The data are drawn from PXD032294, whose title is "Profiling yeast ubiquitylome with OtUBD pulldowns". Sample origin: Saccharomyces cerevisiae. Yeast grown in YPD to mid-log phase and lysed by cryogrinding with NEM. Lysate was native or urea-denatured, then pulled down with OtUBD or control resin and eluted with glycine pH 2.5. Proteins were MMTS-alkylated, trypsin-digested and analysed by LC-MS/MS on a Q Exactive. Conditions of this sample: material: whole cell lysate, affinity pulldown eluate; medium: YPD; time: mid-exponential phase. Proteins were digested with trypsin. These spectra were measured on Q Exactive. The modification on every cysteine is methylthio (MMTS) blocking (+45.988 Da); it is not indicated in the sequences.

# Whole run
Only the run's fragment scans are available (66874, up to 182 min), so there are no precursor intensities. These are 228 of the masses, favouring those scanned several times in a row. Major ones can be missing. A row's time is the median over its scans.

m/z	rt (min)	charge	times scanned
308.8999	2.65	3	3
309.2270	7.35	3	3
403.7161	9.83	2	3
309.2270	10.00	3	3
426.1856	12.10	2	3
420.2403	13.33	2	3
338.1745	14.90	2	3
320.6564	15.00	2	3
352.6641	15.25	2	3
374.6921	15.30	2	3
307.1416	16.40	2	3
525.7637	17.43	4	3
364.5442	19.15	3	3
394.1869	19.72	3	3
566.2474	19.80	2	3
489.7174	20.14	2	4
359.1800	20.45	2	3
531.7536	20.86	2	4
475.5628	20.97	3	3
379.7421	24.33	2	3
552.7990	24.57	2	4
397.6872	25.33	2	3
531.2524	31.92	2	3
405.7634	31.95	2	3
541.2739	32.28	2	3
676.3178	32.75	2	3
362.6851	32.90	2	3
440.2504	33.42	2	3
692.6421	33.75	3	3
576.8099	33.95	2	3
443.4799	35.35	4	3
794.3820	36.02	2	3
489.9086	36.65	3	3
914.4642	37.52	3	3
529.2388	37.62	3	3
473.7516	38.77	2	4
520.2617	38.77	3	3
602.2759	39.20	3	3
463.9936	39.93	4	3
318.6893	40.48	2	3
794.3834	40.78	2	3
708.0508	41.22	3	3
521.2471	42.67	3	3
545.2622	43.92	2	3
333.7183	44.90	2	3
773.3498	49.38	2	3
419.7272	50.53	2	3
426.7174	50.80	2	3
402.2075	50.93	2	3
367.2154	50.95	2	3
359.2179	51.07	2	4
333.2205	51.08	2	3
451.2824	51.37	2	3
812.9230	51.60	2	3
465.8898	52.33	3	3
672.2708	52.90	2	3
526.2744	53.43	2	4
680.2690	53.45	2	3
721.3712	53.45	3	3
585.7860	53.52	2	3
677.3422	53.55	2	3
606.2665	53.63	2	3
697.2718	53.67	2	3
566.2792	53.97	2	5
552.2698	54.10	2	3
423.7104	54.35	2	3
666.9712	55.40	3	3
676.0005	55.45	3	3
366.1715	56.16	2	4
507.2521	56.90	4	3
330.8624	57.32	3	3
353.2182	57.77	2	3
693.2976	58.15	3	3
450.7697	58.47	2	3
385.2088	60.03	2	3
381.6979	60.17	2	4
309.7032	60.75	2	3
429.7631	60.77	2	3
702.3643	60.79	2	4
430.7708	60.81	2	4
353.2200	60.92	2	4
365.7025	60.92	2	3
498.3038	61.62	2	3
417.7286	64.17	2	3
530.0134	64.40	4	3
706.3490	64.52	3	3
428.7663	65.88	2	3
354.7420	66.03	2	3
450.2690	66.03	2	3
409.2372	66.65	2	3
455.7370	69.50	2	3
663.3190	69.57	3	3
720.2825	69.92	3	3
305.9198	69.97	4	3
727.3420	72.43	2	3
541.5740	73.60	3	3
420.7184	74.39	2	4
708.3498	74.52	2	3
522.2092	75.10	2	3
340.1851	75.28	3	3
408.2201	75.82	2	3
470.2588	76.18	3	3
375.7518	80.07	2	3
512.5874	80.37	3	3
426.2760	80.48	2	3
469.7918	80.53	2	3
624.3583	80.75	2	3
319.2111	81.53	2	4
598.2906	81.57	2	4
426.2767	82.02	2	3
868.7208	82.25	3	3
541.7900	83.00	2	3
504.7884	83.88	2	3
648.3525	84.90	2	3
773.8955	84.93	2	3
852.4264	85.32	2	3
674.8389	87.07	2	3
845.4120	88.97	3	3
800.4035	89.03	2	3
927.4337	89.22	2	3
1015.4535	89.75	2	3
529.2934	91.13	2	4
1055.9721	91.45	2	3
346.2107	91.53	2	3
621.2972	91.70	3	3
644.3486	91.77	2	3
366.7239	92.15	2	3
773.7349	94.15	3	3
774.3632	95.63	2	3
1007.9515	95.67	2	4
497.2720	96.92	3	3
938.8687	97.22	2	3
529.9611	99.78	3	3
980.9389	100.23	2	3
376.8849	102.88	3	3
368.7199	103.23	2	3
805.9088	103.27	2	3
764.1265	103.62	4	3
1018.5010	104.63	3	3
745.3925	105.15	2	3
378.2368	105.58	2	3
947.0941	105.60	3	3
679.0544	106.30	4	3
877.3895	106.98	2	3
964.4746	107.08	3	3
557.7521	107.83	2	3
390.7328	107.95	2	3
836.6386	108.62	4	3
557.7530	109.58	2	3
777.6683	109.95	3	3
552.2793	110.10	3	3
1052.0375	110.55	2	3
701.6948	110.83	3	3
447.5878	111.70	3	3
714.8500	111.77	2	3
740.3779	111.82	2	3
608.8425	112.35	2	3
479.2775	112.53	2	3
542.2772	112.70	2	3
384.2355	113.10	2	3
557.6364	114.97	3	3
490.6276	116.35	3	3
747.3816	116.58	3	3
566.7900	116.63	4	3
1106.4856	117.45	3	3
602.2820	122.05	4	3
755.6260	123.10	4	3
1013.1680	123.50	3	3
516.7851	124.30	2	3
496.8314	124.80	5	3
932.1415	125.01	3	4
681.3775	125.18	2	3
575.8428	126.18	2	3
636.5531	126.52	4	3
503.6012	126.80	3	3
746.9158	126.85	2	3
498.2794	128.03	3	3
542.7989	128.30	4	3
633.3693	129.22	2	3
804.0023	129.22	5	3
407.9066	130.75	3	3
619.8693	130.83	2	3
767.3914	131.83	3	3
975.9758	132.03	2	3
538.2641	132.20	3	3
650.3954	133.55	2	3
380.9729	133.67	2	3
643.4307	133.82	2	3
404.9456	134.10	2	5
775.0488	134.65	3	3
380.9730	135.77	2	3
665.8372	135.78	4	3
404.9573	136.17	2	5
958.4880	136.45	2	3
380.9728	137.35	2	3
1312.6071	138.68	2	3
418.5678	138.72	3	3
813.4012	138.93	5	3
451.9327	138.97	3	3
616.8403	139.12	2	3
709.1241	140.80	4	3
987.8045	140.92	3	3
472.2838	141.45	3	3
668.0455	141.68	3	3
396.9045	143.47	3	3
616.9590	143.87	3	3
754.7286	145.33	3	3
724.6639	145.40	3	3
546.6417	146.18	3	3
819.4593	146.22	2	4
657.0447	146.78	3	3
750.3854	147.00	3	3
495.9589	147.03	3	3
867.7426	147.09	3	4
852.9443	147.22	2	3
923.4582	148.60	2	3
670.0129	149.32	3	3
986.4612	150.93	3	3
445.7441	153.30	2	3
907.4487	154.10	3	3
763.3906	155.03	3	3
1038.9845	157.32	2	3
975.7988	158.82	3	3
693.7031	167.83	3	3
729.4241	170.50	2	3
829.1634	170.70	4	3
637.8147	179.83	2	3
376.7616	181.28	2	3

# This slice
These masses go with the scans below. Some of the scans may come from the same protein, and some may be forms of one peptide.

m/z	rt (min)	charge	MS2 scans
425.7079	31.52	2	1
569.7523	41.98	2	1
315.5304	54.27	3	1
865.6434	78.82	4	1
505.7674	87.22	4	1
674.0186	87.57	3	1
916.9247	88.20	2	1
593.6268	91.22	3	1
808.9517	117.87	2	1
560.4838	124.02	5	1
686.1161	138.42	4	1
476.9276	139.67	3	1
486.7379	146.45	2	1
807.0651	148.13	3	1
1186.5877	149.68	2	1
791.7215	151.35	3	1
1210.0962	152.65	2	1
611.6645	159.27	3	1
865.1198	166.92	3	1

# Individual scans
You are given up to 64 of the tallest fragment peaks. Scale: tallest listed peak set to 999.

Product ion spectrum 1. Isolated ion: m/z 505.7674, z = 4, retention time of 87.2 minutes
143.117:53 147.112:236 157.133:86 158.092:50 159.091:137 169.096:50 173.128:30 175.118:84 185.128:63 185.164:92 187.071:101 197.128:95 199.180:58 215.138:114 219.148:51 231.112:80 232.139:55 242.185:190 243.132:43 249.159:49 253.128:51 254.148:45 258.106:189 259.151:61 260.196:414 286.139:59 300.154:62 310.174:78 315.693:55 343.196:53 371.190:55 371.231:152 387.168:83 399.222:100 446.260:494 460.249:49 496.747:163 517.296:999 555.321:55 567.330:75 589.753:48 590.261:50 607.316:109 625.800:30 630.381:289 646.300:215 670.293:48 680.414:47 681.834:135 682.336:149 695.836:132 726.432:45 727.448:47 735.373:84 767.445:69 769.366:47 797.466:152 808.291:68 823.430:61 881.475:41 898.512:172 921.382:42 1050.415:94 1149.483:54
Likeliest peptide: IKEISYM(+15.99)HSEGVLAGELK, probability 0.90
From: Glutamine--fructose-6-phosphate aminotransferase [isomerizing] (GFA1, P14742)
Fragment ions: {"517.296": "y(5)", "446.260": "y(4)", "260.196": "y(2)", "630.381": "y(6)", "147.112": "y(1)", "646.300": "b(11)(2+)", "242.185": "b(2)", "258.106": "internal-AGE", "371.231": "b(3)", "695.836": "b(12)(2+)", "215.138": "internal-EI-CO", "187.071": "internal-EG", "399.222": "internal-EGVL", "157.133": "internal-LA-CO", "185.128": "internal-LA", "300.154": "internal-GEL", "259.151": "y(5)(2+)", "286.139": "internal-EGV", "315.693": "y(6)(2+)", "371.190": "internal-LAGE", "243.132": "internal-EI"}

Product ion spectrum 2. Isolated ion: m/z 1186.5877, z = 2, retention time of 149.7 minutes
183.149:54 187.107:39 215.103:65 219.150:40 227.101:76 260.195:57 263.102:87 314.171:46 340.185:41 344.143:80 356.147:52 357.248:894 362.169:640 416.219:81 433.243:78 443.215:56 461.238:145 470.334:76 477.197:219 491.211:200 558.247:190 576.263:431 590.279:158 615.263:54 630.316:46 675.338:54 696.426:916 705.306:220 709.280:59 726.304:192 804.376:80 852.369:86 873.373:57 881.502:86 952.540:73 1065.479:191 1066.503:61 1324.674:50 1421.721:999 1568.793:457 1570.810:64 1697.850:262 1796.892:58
Likeliest peptide: VDFVDVEFPEENAGQPEIPLK, probability 0.99
From: Glutamine--fructose-6-phosphate aminotransferase [isomerizing] (GFA1, P14742)
Fragment ions: {"1421.721": "y(13)", "696.426": "y(6)", "357.248": "y(3)", "362.169": "b(3)", "1568.793": "y(14)", "576.263": "b(5)", "1697.850": "y(15)", "477.197": "internal-DFVD", "491.211": "internal-DVEF", "558.247": "b(5)-H2O", "461.238": "b(4)", "263.102": "internal-DF", "881.502": "y(8)", "804.376": "b(7)", "344.143": "internal-DVE", "433.243": "a(4)", "227.101": "internal-PE", "470.334": "y(4)", "952.540": "y(9)", "215.103": "b(2)", "1796.892": "y(16)", "260.195": "y(2)", "443.215": "internal-VDVE", "675.338": "b(6)", "356.147": "internal-PEE", "1324.674": "y(12)", "314.171": "internal-VDV", "340.185": "internal-PEI", "187.107": "a(2)"}

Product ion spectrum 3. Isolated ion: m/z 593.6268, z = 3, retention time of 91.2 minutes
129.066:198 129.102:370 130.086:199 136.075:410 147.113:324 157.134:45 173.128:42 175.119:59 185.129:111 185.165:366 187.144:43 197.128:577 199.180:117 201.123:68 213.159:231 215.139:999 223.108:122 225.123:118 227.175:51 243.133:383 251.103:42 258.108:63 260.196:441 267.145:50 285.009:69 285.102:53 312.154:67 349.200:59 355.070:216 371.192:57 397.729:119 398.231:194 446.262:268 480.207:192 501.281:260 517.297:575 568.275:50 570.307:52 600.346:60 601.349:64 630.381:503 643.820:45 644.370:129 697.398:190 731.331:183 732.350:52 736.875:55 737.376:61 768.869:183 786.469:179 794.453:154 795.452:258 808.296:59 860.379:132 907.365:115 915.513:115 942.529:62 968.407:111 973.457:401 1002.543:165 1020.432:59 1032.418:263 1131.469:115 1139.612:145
Against scan 1, this peptide measures about 241.18 Da lighter. Recurring here: that scan's y(1), y(2), y(4), y(5) and y(6).
Likeliest peptide: EISYM(+15.99)HSEGVLAGELK, probability 0.99
From: Glutamine--fructose-6-phosphate aminotransferase [isomerizing] (GFA1, P14742)
Fragment ions: {"215.139": "a(2)", "517.297": "y(5)", "630.381": "y(6)", "260.196": "y(2)", "136.075": "immonium Y", "243.133": "b(2)", "129.102": "y(1)-H2O", "185.165": "internal-VL-CO", "147.113": "y(1)", "446.262": "y(4)", "213.159": "internal-VL", "130.086": "y(1)-NH3", "129.066": "internal-AG", "768.869": "y(14)(2+)", "786.469": "y(8)", "1002.543": "y(10)", "1139.612": "y(11)", "223.108": "internal-SY-CO", "225.123": "b(2)-H2O", "915.513": "y(9)", "1131.469": "b(10)-H2O", "185.129": "internal-LA", "201.123": "internal-IS", "312.154": "b(3)-H2O", "258.108": "internal-AGE", "737.376": "y(14)-CH4SO(2+) isotope", "371.192": "internal-LAGE", "736.875": "y(14)-CH4SO(2+)", "285.102": "internal-M(+15.99)H", "570.307": "y(11)(2+)", "643.820": "y(12)(2+)", "157.134": "internal-LA-CO", "251.103": "internal-SY", "173.128": "internal-IS-CO"}

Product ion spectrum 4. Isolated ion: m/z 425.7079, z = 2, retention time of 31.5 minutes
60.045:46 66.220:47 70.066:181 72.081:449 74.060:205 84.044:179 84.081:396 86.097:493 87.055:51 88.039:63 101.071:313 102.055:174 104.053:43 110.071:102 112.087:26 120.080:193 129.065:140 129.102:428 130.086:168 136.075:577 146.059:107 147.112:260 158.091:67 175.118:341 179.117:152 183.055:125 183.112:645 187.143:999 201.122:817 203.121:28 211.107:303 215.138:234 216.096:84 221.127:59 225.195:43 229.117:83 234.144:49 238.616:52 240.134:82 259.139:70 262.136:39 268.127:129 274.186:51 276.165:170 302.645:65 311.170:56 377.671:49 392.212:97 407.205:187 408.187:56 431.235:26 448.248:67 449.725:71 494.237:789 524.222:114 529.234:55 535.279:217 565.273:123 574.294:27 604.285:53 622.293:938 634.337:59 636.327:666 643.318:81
Likeliest peptide: EVGASMTR, probability 0.99
From: Glutamine--fructose-6-phosphate aminotransferase [isomerizing] (GFA1, P14742)
Fragment ions: {"622.293": "y(6)", "201.122": "a(2)", "494.237": "y(4)", "72.081": "immonium V", "175.118": "y(1)", "211.107": "b(2)-H2O", "74.060": "immonium T", "407.205": "y(3)", "84.044": "immonium E-H2O", "102.055": "a(1)", "276.165": "y(2)", "268.127": "b(3)-H2O", "565.273": "y(5)", "216.096": "internal-GAS", "229.117": "b(2)", "259.139": "y(2)-NH3", "158.091": "y(1)-NH3", "302.645": "y(6)-H2O(2+)", "604.285": "y(6)-H2O", "238.616": "y(4)-H2O(2+)", "60.045": "immonium S", "104.053": "immonium M", "112.087": "immonium R-NH3"}

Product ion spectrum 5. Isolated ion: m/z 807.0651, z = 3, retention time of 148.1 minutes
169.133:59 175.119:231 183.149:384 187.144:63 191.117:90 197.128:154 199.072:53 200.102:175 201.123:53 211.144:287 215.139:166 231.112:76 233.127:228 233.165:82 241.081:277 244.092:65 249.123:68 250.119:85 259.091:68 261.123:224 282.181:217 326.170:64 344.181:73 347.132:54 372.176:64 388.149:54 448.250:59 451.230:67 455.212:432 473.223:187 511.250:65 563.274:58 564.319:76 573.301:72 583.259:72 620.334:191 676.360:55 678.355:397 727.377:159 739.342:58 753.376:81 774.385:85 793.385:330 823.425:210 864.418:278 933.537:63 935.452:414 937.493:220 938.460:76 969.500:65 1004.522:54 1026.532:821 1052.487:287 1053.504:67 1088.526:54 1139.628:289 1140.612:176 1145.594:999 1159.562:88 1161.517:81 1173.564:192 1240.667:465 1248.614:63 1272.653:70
Likeliest peptide: EFEAGSQNANLLPIAAN(+0.98)EFNLR, probability 0.90
From: Glutamine--fructose-6-phosphate aminotransferase [isomerizing] (GFA1, P14742)
Fragment ions: {"1145.594": "y(10)", "1240.667": "y(11)-H2O", "935.452": "y(8)", "678.355": "y(5)", "793.385": "y(6)", "864.418": "y(7)", "175.119": "y(1)", "282.181": "internal-PIA", "1161.517": "b(11)", "573.301": "y(10)(2+)", "249.123": "a(2)", "388.149": "b(3)-H2O"}

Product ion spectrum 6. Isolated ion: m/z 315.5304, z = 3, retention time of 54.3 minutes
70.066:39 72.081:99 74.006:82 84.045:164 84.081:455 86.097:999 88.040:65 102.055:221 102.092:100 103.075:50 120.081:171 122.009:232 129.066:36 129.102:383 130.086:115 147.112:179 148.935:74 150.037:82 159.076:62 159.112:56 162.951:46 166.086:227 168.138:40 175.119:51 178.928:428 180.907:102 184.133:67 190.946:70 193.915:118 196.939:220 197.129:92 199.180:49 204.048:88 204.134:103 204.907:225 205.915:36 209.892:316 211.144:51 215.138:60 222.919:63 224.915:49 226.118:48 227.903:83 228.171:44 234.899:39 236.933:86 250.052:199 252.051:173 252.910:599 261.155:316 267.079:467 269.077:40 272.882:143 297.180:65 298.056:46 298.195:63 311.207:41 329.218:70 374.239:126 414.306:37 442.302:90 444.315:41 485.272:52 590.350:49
Likeliest peptide: KVTLELGGK, probability 0.99
From: Potassium-activated aldehyde dehydrogenase, mitochondrial (ALD4, P46367) (or a close relative)
Fragment ions: {"86.097": "immonium L/I", "84.081": "immonium K-NH3", "129.102": "y(1)-H2O", "261.155": "y(3)", "102.055": "immonium E", "147.112": "y(1)", "84.045": "immonium E-H2O", "374.239": "y(4)", "130.086": "y(1)-NH3", "204.134": "y(2)", "72.081": "immonium V", "442.302": "b(4)", "329.218": "b(3)", "485.272": "y(5)-H2O", "211.144": "b(2)-NH3", "228.171": "b(2)", "311.207": "b(3)-H2O", "414.306": "a(4)"}

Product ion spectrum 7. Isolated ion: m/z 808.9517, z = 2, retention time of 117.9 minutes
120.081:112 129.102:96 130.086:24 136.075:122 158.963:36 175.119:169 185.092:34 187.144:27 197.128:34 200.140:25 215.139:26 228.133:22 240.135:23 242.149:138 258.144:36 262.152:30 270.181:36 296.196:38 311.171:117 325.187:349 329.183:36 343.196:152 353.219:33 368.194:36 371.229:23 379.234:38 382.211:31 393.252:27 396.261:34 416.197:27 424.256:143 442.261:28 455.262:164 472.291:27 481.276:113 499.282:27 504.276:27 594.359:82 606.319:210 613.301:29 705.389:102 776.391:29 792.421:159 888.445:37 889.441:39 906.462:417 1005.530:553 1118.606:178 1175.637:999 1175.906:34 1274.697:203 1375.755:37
Likeliest peptide: GALTVGIVNSVGSSISR, probability 0.99
From: Glutamine--fructose-6-phosphate aminotransferase [isomerizing] (GFA1, P14742)
Fragment ions: {"1175.637": "y(12)", "1005.530": "y(10)", "906.462": "y(9)", "325.187": "b(4)-H2O", "606.319": "y(6)", "1274.697": "y(13)", "1118.606": "y(11)", "175.119": "y(1)", "792.421": "y(8)", "343.196": "b(4)", "424.256": "b(5)-H2O", "242.149": "b(3)", "481.276": "b(6)-H2O", "705.389": "y(7)", "594.359": "b(7)-H2O", "889.441": "y(9)-NH3", "1375.755": "y(14)", "888.445": "y(9)-H2O", "258.144": "internal-TVG", "270.181": "internal-VGI", "197.128": "internal-LT-H2O", "262.152": "y(2)", "442.261": "b(5)", "499.282": "b(6)", "187.144": "internal-LT-CO", "215.139": "internal-LT", "371.229": "internal-LTVG", "240.135": "internal-TVG-H2O"}

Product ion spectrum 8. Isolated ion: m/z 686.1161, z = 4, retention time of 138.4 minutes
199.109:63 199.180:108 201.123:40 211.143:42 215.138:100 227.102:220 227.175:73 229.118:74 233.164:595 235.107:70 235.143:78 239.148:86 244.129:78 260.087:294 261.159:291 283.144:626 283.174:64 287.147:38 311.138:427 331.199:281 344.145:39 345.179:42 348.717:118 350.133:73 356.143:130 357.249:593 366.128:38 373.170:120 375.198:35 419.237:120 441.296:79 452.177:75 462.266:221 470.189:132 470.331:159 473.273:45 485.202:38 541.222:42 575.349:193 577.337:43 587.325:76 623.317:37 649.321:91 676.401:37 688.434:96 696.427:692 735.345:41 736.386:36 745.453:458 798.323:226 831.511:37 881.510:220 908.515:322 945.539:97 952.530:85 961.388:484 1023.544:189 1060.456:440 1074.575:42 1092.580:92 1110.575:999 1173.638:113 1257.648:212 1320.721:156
Relative to scan 2, the neutral mass is about 369.27 Da heavier. Shared peaks include scan 2's y(3), y(4), y(6), y(8) and y(9). Shifted by that mass: scan 2's b(5) to 945.539 (b(8) here), b(7) to 1173.638 (b(10) here).
Likeliest peptide: KLKVDFVDVEFPEENAGQPEIPLK, probability 0.90
From: Glutamine--fructose-6-phosphate aminotransferase [isomerizing] (GFA1, P14742)
Fragment ions: {"696.427": "y(6)", "357.249": "y(3)", "881.510": "y(8)", "470.331": "y(4)", "1320.721": "b(11)", "470.189": "internal-PEEN", "356.143": "internal-PEE", "348.717": "y(6)(2+)", "1173.638": "b(10)", "945.539": "b(8)", "952.530": "y(9)", "587.325": "b(10)(2+)", "473.273": "b(8)(2+)", "541.222": "internal-PEENA", "344.145": "internal-DVE"}

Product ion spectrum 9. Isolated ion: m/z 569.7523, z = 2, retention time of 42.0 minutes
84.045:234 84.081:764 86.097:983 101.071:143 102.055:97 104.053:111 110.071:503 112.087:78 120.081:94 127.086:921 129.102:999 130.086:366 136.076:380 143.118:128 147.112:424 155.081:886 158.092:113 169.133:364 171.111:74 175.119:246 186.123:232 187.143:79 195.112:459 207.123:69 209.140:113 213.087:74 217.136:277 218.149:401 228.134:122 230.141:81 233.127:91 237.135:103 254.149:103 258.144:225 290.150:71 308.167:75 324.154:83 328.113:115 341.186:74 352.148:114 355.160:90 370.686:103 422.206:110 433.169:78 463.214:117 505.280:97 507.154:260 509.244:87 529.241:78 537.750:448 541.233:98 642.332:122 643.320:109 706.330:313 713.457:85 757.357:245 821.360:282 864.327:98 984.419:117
Likeliest peptide: GPYDHFM(+15.99)QK, probability 0.99
From: Glutamine--fructose-6-phosphate aminotransferase [isomerizing] (GFA1, P14742)
Fragment ions: {"129.102": "y(1)-H2O", "127.086": "a(2)", "155.081": "b(2)", "84.081": "immonium K-NH3", "110.071": "immonium H", "537.750": "precursor-CH4SO(2+)", "147.112": "y(1)", "136.076": "immonium Y", "130.086": "y(1)-NH3", "706.330": "y(5)", "821.360": "y(6)", "757.357": "y(6)-CH4SO", "84.045": "immonium Q-NH3", "258.144": "y(2)-NH3", "101.071": "immonium Q", "642.332": "y(5)-CH4SO", "984.419": "y(7)", "104.053": "immonium M", "422.206": "y(3)", "864.327": "b(7)", "541.233": "y(8)(2+)", "120.081": "immonium F", "509.244": "y(8)-CH4SO(2+)", "433.169": "b(4)", "290.150": "a(3)"}

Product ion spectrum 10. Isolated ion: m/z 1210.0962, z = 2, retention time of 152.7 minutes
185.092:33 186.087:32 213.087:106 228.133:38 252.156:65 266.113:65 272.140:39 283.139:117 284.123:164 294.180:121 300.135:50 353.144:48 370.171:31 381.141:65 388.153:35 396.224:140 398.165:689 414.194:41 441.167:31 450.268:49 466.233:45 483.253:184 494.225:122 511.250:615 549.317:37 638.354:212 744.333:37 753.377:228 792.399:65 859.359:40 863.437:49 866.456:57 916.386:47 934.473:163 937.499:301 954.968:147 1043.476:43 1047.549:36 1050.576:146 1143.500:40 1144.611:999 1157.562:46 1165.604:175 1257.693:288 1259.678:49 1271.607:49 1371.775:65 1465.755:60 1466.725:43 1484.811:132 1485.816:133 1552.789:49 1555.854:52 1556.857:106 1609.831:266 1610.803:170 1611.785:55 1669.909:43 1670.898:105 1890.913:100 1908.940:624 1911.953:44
Likeliest peptide: EFEAGSQNANLLPIAANEFNLR selected as M+1, probability 0.65; alternatively EFEAGSQNAN(+0.98)LLPIAANEFNLR, probability 0.15; alternatively none of these, probability 0.20
From: Glutamine--fructose-6-phosphate aminotransferase [isomerizing] (GFA1, P14742), if the peptide is right
Fragment ions (first sequence): {"1144.611": "y(10)", "1257.693": "y(11)", "934.473": "y(8)", "1485.816": "y(13) isotope", "1484.811": "y(13)", "1556.857": "y(14) isotope", "1670.898": "y(15) isotope", "792.399": "y(6)", "1555.854": "y(14)", "863.437": "y(7)", "916.386": "b(9)-H2O", "1466.725": "b(14)-H2O", "1669.909": "y(15)", "1143.500": "b(11)-H2O", "549.317": "y(4)", "1047.549": "y(9)", "388.153": "b(3)-H2O"}

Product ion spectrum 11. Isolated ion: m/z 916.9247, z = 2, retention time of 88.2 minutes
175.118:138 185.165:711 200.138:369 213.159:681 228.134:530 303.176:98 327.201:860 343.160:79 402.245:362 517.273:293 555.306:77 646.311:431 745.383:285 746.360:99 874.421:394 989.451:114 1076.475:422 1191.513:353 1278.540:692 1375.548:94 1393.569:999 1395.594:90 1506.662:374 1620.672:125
Likeliest peptide: VLNLDSDSDEVEDVQR, probability 0.99
From: Serine/threonine-protein kinase KIC1 (KIC1, P38692)
Fragment ions: {"1393.569": "y(12)", "327.201": "b(3)", "185.165": "a(2)", "1278.540": "y(11)", "213.159": "b(2)", "228.134": "internal-LN", "646.311": "y(5)", "1076.475": "y(9)", "874.421": "y(7)", "1506.662": "y(13)", "200.138": "internal-LN-CO", "402.245": "y(3)", "1191.513": "y(10)", "517.273": "y(4)", "745.383": "y(6)", "175.118": "y(1)", "1620.672": "y(14)", "989.451": "y(8)", "303.176": "y(2)", "1375.548": "y(12)-H2O", "343.160": "internal-NLD", "555.306": "b(5)"}

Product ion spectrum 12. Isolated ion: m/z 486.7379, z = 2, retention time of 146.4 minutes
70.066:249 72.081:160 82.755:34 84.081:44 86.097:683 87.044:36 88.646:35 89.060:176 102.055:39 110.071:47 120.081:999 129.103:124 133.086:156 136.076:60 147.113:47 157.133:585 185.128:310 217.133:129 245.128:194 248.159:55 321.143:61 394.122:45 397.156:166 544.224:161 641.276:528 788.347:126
Likeliest peptide: ALFPFCTK, probability 0.99
From: Protein STE5 (STE5, P32917)
Fragment ions: {"120.081": "immonium F", "86.097": "immonium L/I", "157.133": "a(2)", "641.276": "y(5)", "185.128": "b(2)", "70.066": "immonium P", "245.128": "internal-FP", "397.156": "y(3)", "544.224": "y(4)", "217.133": "internal-FP-CO", "788.347": "y(6)", "129.103": "y(1)-H2O", "321.143": "y(5)(2+)", "248.159": "y(2)", "147.113": "y(1)", "394.122": "internal-PFC", "84.081": "immonium K-NH3"}

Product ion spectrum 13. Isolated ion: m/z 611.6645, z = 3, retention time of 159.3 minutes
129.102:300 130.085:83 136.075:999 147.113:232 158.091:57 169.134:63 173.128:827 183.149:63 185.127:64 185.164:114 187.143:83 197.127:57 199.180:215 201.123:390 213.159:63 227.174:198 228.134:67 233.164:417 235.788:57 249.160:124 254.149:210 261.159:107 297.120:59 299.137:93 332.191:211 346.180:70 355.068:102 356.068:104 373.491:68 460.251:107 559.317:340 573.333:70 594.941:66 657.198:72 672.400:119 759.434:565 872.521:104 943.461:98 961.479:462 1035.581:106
Likeliest peptide: SLATVYYYLSLVQGQK, probability 0.99
From: Proteasome activator BLM10 (BLM10, P43583)
Fragment ions: {"136.075": "immonium Y", "173.128": "a(2)", "759.434": "y(7)", "201.123": "b(2)", "559.317": "y(5)", "129.102": "y(1)-H2O", "147.113": "y(1)", "332.191": "y(3)", "254.149": "b(3)-H2O", "672.400": "y(6)", "185.164": "internal-LV-CO", "460.251": "y(4)", "1035.581": "y(9)", "872.521": "y(8)", "943.461": "b(8)-H2O", "130.085": "y(1)-NH3", "228.134": "internal-VQ", "185.127": "internal-LA", "213.159": "internal-LV"}

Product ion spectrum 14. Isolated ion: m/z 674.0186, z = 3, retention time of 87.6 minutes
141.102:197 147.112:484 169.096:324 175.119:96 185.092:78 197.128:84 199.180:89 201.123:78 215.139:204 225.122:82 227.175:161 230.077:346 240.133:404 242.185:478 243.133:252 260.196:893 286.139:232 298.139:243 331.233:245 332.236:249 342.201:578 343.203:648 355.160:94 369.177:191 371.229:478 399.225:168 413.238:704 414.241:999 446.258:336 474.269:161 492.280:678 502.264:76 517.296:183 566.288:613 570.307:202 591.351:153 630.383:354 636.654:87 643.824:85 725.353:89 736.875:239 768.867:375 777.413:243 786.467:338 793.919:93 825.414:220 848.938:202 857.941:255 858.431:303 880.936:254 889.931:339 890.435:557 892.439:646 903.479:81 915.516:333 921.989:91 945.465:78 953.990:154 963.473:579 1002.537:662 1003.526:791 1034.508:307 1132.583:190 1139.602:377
Same neutral mass as scan 1, at another charge and at about the same time. The peaks in common include scan 1's b(2), b(3), y(1), y(2), y(4), y(5) and y(6).
Likeliest peptide: IKEISYM(+15.99)HSEGVLAGELK, probability 0.99
From: Glutamine--fructose-6-phosphate aminotransferase [isomerizing] (GFA1, P14742)
Fragment ions: {"260.196": "y(2)", "1002.537": "y(10)", "890.435": "y(16)(2+) isotope", "147.112": "y(1)", "242.185": "b(2)", "371.229": "b(3)", "1139.602": "y(11)", "768.867": "y(14)(2+)", "630.383": "y(6)", "889.931": "y(16)(2+)", "786.467": "y(8)", "446.258": "y(4)", "915.516": "y(9)", "880.936": "b(16)(2+)", "736.875": "y(14)-CH4SO(2+)", "286.139": "internal-EGV", "825.414": "y(15)(2+)", "570.307": "y(11)(2+)", "517.296": "y(5)", "399.225": "internal-EGVL", "953.990": "y(17)(2+)", "725.353": "y(13)(2+)", "643.824": "y(12)(2+)", "945.465": "y(17)-NH3(2+)"}

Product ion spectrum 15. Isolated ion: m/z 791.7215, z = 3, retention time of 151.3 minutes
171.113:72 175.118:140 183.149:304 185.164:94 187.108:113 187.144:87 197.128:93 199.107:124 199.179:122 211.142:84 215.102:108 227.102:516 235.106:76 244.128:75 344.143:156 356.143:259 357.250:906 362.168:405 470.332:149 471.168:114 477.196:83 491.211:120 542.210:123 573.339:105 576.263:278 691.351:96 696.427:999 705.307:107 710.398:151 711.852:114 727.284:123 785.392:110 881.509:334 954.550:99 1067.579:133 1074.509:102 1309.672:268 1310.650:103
Against scan 2, the neutral mass is about 0.98 Da heavier. The peaks in common include that scan's b(2), b(3), b(5), y(3), y(4), y(6) and y(8).
Likeliest peptide: VDFVDVEFPEEN(+0.98)AGQPEIPLK, probability 0.95
From: Glutamine--fructose-6-phosphate aminotransferase [isomerizing] (GFA1, P14742)
Fragment ions: {"696.427": "y(6)", "357.250": "y(3)", "227.102": "internal-PE", "362.168": "b(3)", "881.509": "y(8)", "183.149": "internal-IP-CO", "576.263": "b(5)", "356.143": "internal-PEE", "344.143": "internal-DVE", "470.332": "y(4)", "1067.579": "y(10)", "199.107": "internal-PE-CO", "542.210": "internal-PEEN(+0.98)A", "491.211": "internal-DVEF", "471.168": "internal-PEEN(+0.98)", "711.852": "y(13)(2+)", "187.108": "a(2)", "785.392": "y(14)(2+)", "215.102": "b(2)", "211.142": "internal-IP", "477.196": "internal-DFVD"}

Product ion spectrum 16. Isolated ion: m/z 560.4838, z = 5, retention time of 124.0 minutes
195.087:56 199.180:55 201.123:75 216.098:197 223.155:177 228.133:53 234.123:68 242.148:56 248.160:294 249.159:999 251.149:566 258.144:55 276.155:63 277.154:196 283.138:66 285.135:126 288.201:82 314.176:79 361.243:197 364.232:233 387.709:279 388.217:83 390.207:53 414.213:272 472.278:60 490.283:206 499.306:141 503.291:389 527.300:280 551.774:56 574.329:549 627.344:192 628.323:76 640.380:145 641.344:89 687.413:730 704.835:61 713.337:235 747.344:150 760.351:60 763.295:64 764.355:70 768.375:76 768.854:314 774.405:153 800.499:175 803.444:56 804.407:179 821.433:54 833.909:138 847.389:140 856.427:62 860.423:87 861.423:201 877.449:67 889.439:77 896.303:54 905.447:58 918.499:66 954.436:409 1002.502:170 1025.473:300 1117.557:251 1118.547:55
Likeliest peptide: LYLHLYNTNLQNGHDLDFHELTK, probability 0.99
From: Glutamine--fructose-6-phosphate aminotransferase [isomerizing] (GFA1, P14742)
Fragment ions: {"249.159": "a(2)", "768.854": "y(13)-NH3(2+)", "248.160": "y(2)", "527.300": "b(4)", "387.709": "y(6)(2+)", "414.213": "internal-YLH", "1117.557": "y(9)", "713.337": "y(12)(2+)", "364.232": "internal-LHL", "490.283": "y(4)", "361.243": "y(3)", "277.154": "b(2)", "627.344": "y(5)", "774.405": "y(6)", "640.380": "b(5)", "833.909": "y(14)(2+)", "314.176": "y(5)(2+)", "889.439": "y(7)", "704.835": "y(12)-NH3(2+)", "472.278": "y(4)-H2O", "803.444": "b(6)"}

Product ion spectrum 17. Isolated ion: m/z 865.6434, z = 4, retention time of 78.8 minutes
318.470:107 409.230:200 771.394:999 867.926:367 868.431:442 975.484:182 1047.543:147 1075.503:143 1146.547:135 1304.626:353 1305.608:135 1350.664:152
Likeliest peptide: VTSSNSSGNEDGNLM(+15.99)NTPSTVSTDYLPQHPHR selected as M+1, probability 0.55; alternatively none of these, probability 0.45
From: Protein STE5 (STE5, P32917), if the peptide is right
Fragment ions: {"771.394": "y(6)", "868.431": "y(15)(2+) isotope", "867.926": "y(15)(2+)", "409.230": "y(3)", "975.484": "y(17)(2+)", "1350.664": "y(11)", "1047.543": "y(8)"}

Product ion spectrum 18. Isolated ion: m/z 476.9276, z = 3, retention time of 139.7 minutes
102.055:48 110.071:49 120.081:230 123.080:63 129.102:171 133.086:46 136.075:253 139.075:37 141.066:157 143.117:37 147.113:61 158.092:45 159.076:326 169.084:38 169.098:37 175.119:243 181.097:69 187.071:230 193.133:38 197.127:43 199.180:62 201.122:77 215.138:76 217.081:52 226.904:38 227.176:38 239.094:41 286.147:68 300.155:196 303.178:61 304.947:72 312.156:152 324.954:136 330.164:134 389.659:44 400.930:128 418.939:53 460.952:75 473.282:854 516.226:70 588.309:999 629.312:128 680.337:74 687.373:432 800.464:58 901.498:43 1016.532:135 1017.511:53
Likeliest peptide: GEIIDTLVDGLQR, probability 0.99
From: Glutamine--fructose-6-phosphate aminotransferase [isomerizing] (GFA1, P14742)
Fragment ions: {"588.309": "y(5)", "473.282": "y(4)", "687.373": "y(6)", "159.076": "a(2)", "175.119": "y(1)", "187.071": "b(2)", "300.155": "b(3)", "312.156": "internal-IDT-H2O", "1016.532": "y(9)", "330.164": "internal-IDT", "629.312": "b(6)", "215.138": "internal-TL", "286.147": "y(2)-NH3", "199.180": "internal-II-CO", "303.178": "y(2)", "800.464": "y(7)", "217.081": "internal-DT", "102.055": "immonium E", "158.092": "y(1)-NH3", "197.127": "internal-TL-H2O", "901.498": "y(8)", "227.176": "internal-II"}

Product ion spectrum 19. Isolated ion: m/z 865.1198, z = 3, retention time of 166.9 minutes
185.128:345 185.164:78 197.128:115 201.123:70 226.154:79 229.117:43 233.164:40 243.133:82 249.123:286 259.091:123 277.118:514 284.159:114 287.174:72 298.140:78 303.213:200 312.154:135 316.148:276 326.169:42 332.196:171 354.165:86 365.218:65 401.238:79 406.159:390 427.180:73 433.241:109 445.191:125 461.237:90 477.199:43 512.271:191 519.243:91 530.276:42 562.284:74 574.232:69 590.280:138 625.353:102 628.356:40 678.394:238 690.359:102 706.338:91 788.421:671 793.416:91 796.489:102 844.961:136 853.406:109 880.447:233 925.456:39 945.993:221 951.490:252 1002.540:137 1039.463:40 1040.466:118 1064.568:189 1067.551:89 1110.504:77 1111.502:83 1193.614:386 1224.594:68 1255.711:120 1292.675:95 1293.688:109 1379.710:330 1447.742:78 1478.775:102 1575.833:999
Likeliest peptide: AIFEELSDIPVSVELASDFLDRK, probability 0.99
From: Glutamine--fructose-6-phosphate aminotransferase [isomerizing] (GFA1, P14742)
Fragment ions: {"1575.833": "y(14)", "788.421": "y(14)(2+)", "277.118": "internal-FE", "406.159": "internal-FEE", "1193.614": "y(10)", "185.128": "b(2)", "1379.710": "y(12)", "249.123": "internal-FE-CO", "316.148": "internal-LSD", "951.490": "y(8)", "678.394": "y(5)", "880.447": "y(7)", "945.993": "y(17)(2+)", "303.213": "y(2)", "512.271": "internal-PVSVE", "1064.568": "y(9)", "332.196": "b(3)", "590.280": "b(5)", "1002.540": "y(18)(2+)", "844.961": "y(15)(2+)", "445.191": "internal-ELSD", "259.091": "internal-EE", "197.128": "internal-PV", "284.159": "internal-PVS", "433.241": "a(4)", "1293.688": "y(11) isotope", "690.359": "y(12)(2+)", "1478.775": "y(13)", "625.353": "internal-PVSVEL", "1292.675": "y(11)", "793.416": "y(6)", "519.243": "internal-IFEE", "461.237": "b(4)", "243.133": "internal-EL", "298.140": "internal-LSD-H2O", "562.284": "a(5)", "201.123": "internal-LS", "229.117": "internal-DI", "326.169": "internal-DIP"}

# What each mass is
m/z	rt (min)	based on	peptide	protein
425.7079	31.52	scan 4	EVGASMTR	GFA1
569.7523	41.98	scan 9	GPYDHFM(+15.99)QK	GFA1
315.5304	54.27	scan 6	KVTLELGGK	ALD4 (or a close relative)
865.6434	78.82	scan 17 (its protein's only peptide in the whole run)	VTSSNSSGNEDGNLM(+15.99)NTPSTVSTDYLPQHPHR selected as M+1 (uncertain)	STE5, if the peptide is right (rests on one peptide)
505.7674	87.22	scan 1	IKEISYM(+15.99)HSEGVLAGELK	GFA1
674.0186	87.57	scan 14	IKEISYM(+15.99)HSEGVLAGELK	GFA1
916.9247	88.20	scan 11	VLNLDSDSDEVEDVQR	KIC1
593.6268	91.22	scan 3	EISYM(+15.99)HSEGVLAGELK	GFA1
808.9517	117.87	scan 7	GALTVGIVNSVGSSISR	GFA1
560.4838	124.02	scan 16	LYLHLYNTNLQNGHDLDFHELTK	GFA1
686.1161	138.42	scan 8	KLKVDFVDVEFPEENAGQPEIPLK	GFA1
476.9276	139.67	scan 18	GEIIDTLVDGLQR	GFA1
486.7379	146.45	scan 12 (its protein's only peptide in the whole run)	ALFPFCTK	STE5 (rests on one peptide)
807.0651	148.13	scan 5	EFEAGSQNANLLPIAAN(+0.98)EFNLR	GFA1
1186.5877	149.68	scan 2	VDFVDVEFPEENAGQPEIPLK	GFA1
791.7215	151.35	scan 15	VDFVDVEFPEEN(+0.98)AGQPEIPLK	GFA1
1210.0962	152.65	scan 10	EFEAGSQNANLLPIAANEFNLR selected as M+1 (uncertain)	GFA1, if the peptide is right
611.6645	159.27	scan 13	SLATVYYYLSLVQGQK	BLM10
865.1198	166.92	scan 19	AIFEELSDIPVSVELASDFLDRK	GFA1

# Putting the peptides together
- Scans 1, 2, 3, 4, 5, 7, 8, 9, 14, 15, 16, 18 and 19: 11 peptides of Glutamine--fructose-6-phosphate aminotransferase [isomerizing] (GFA1, P14742). These scans cover residues 17-29, 147-169, 210-233, 248-269, 328-335, 350-358, 417-439, 471-487 and 591-608 of its 717 residues. Scan 10 may belong here too.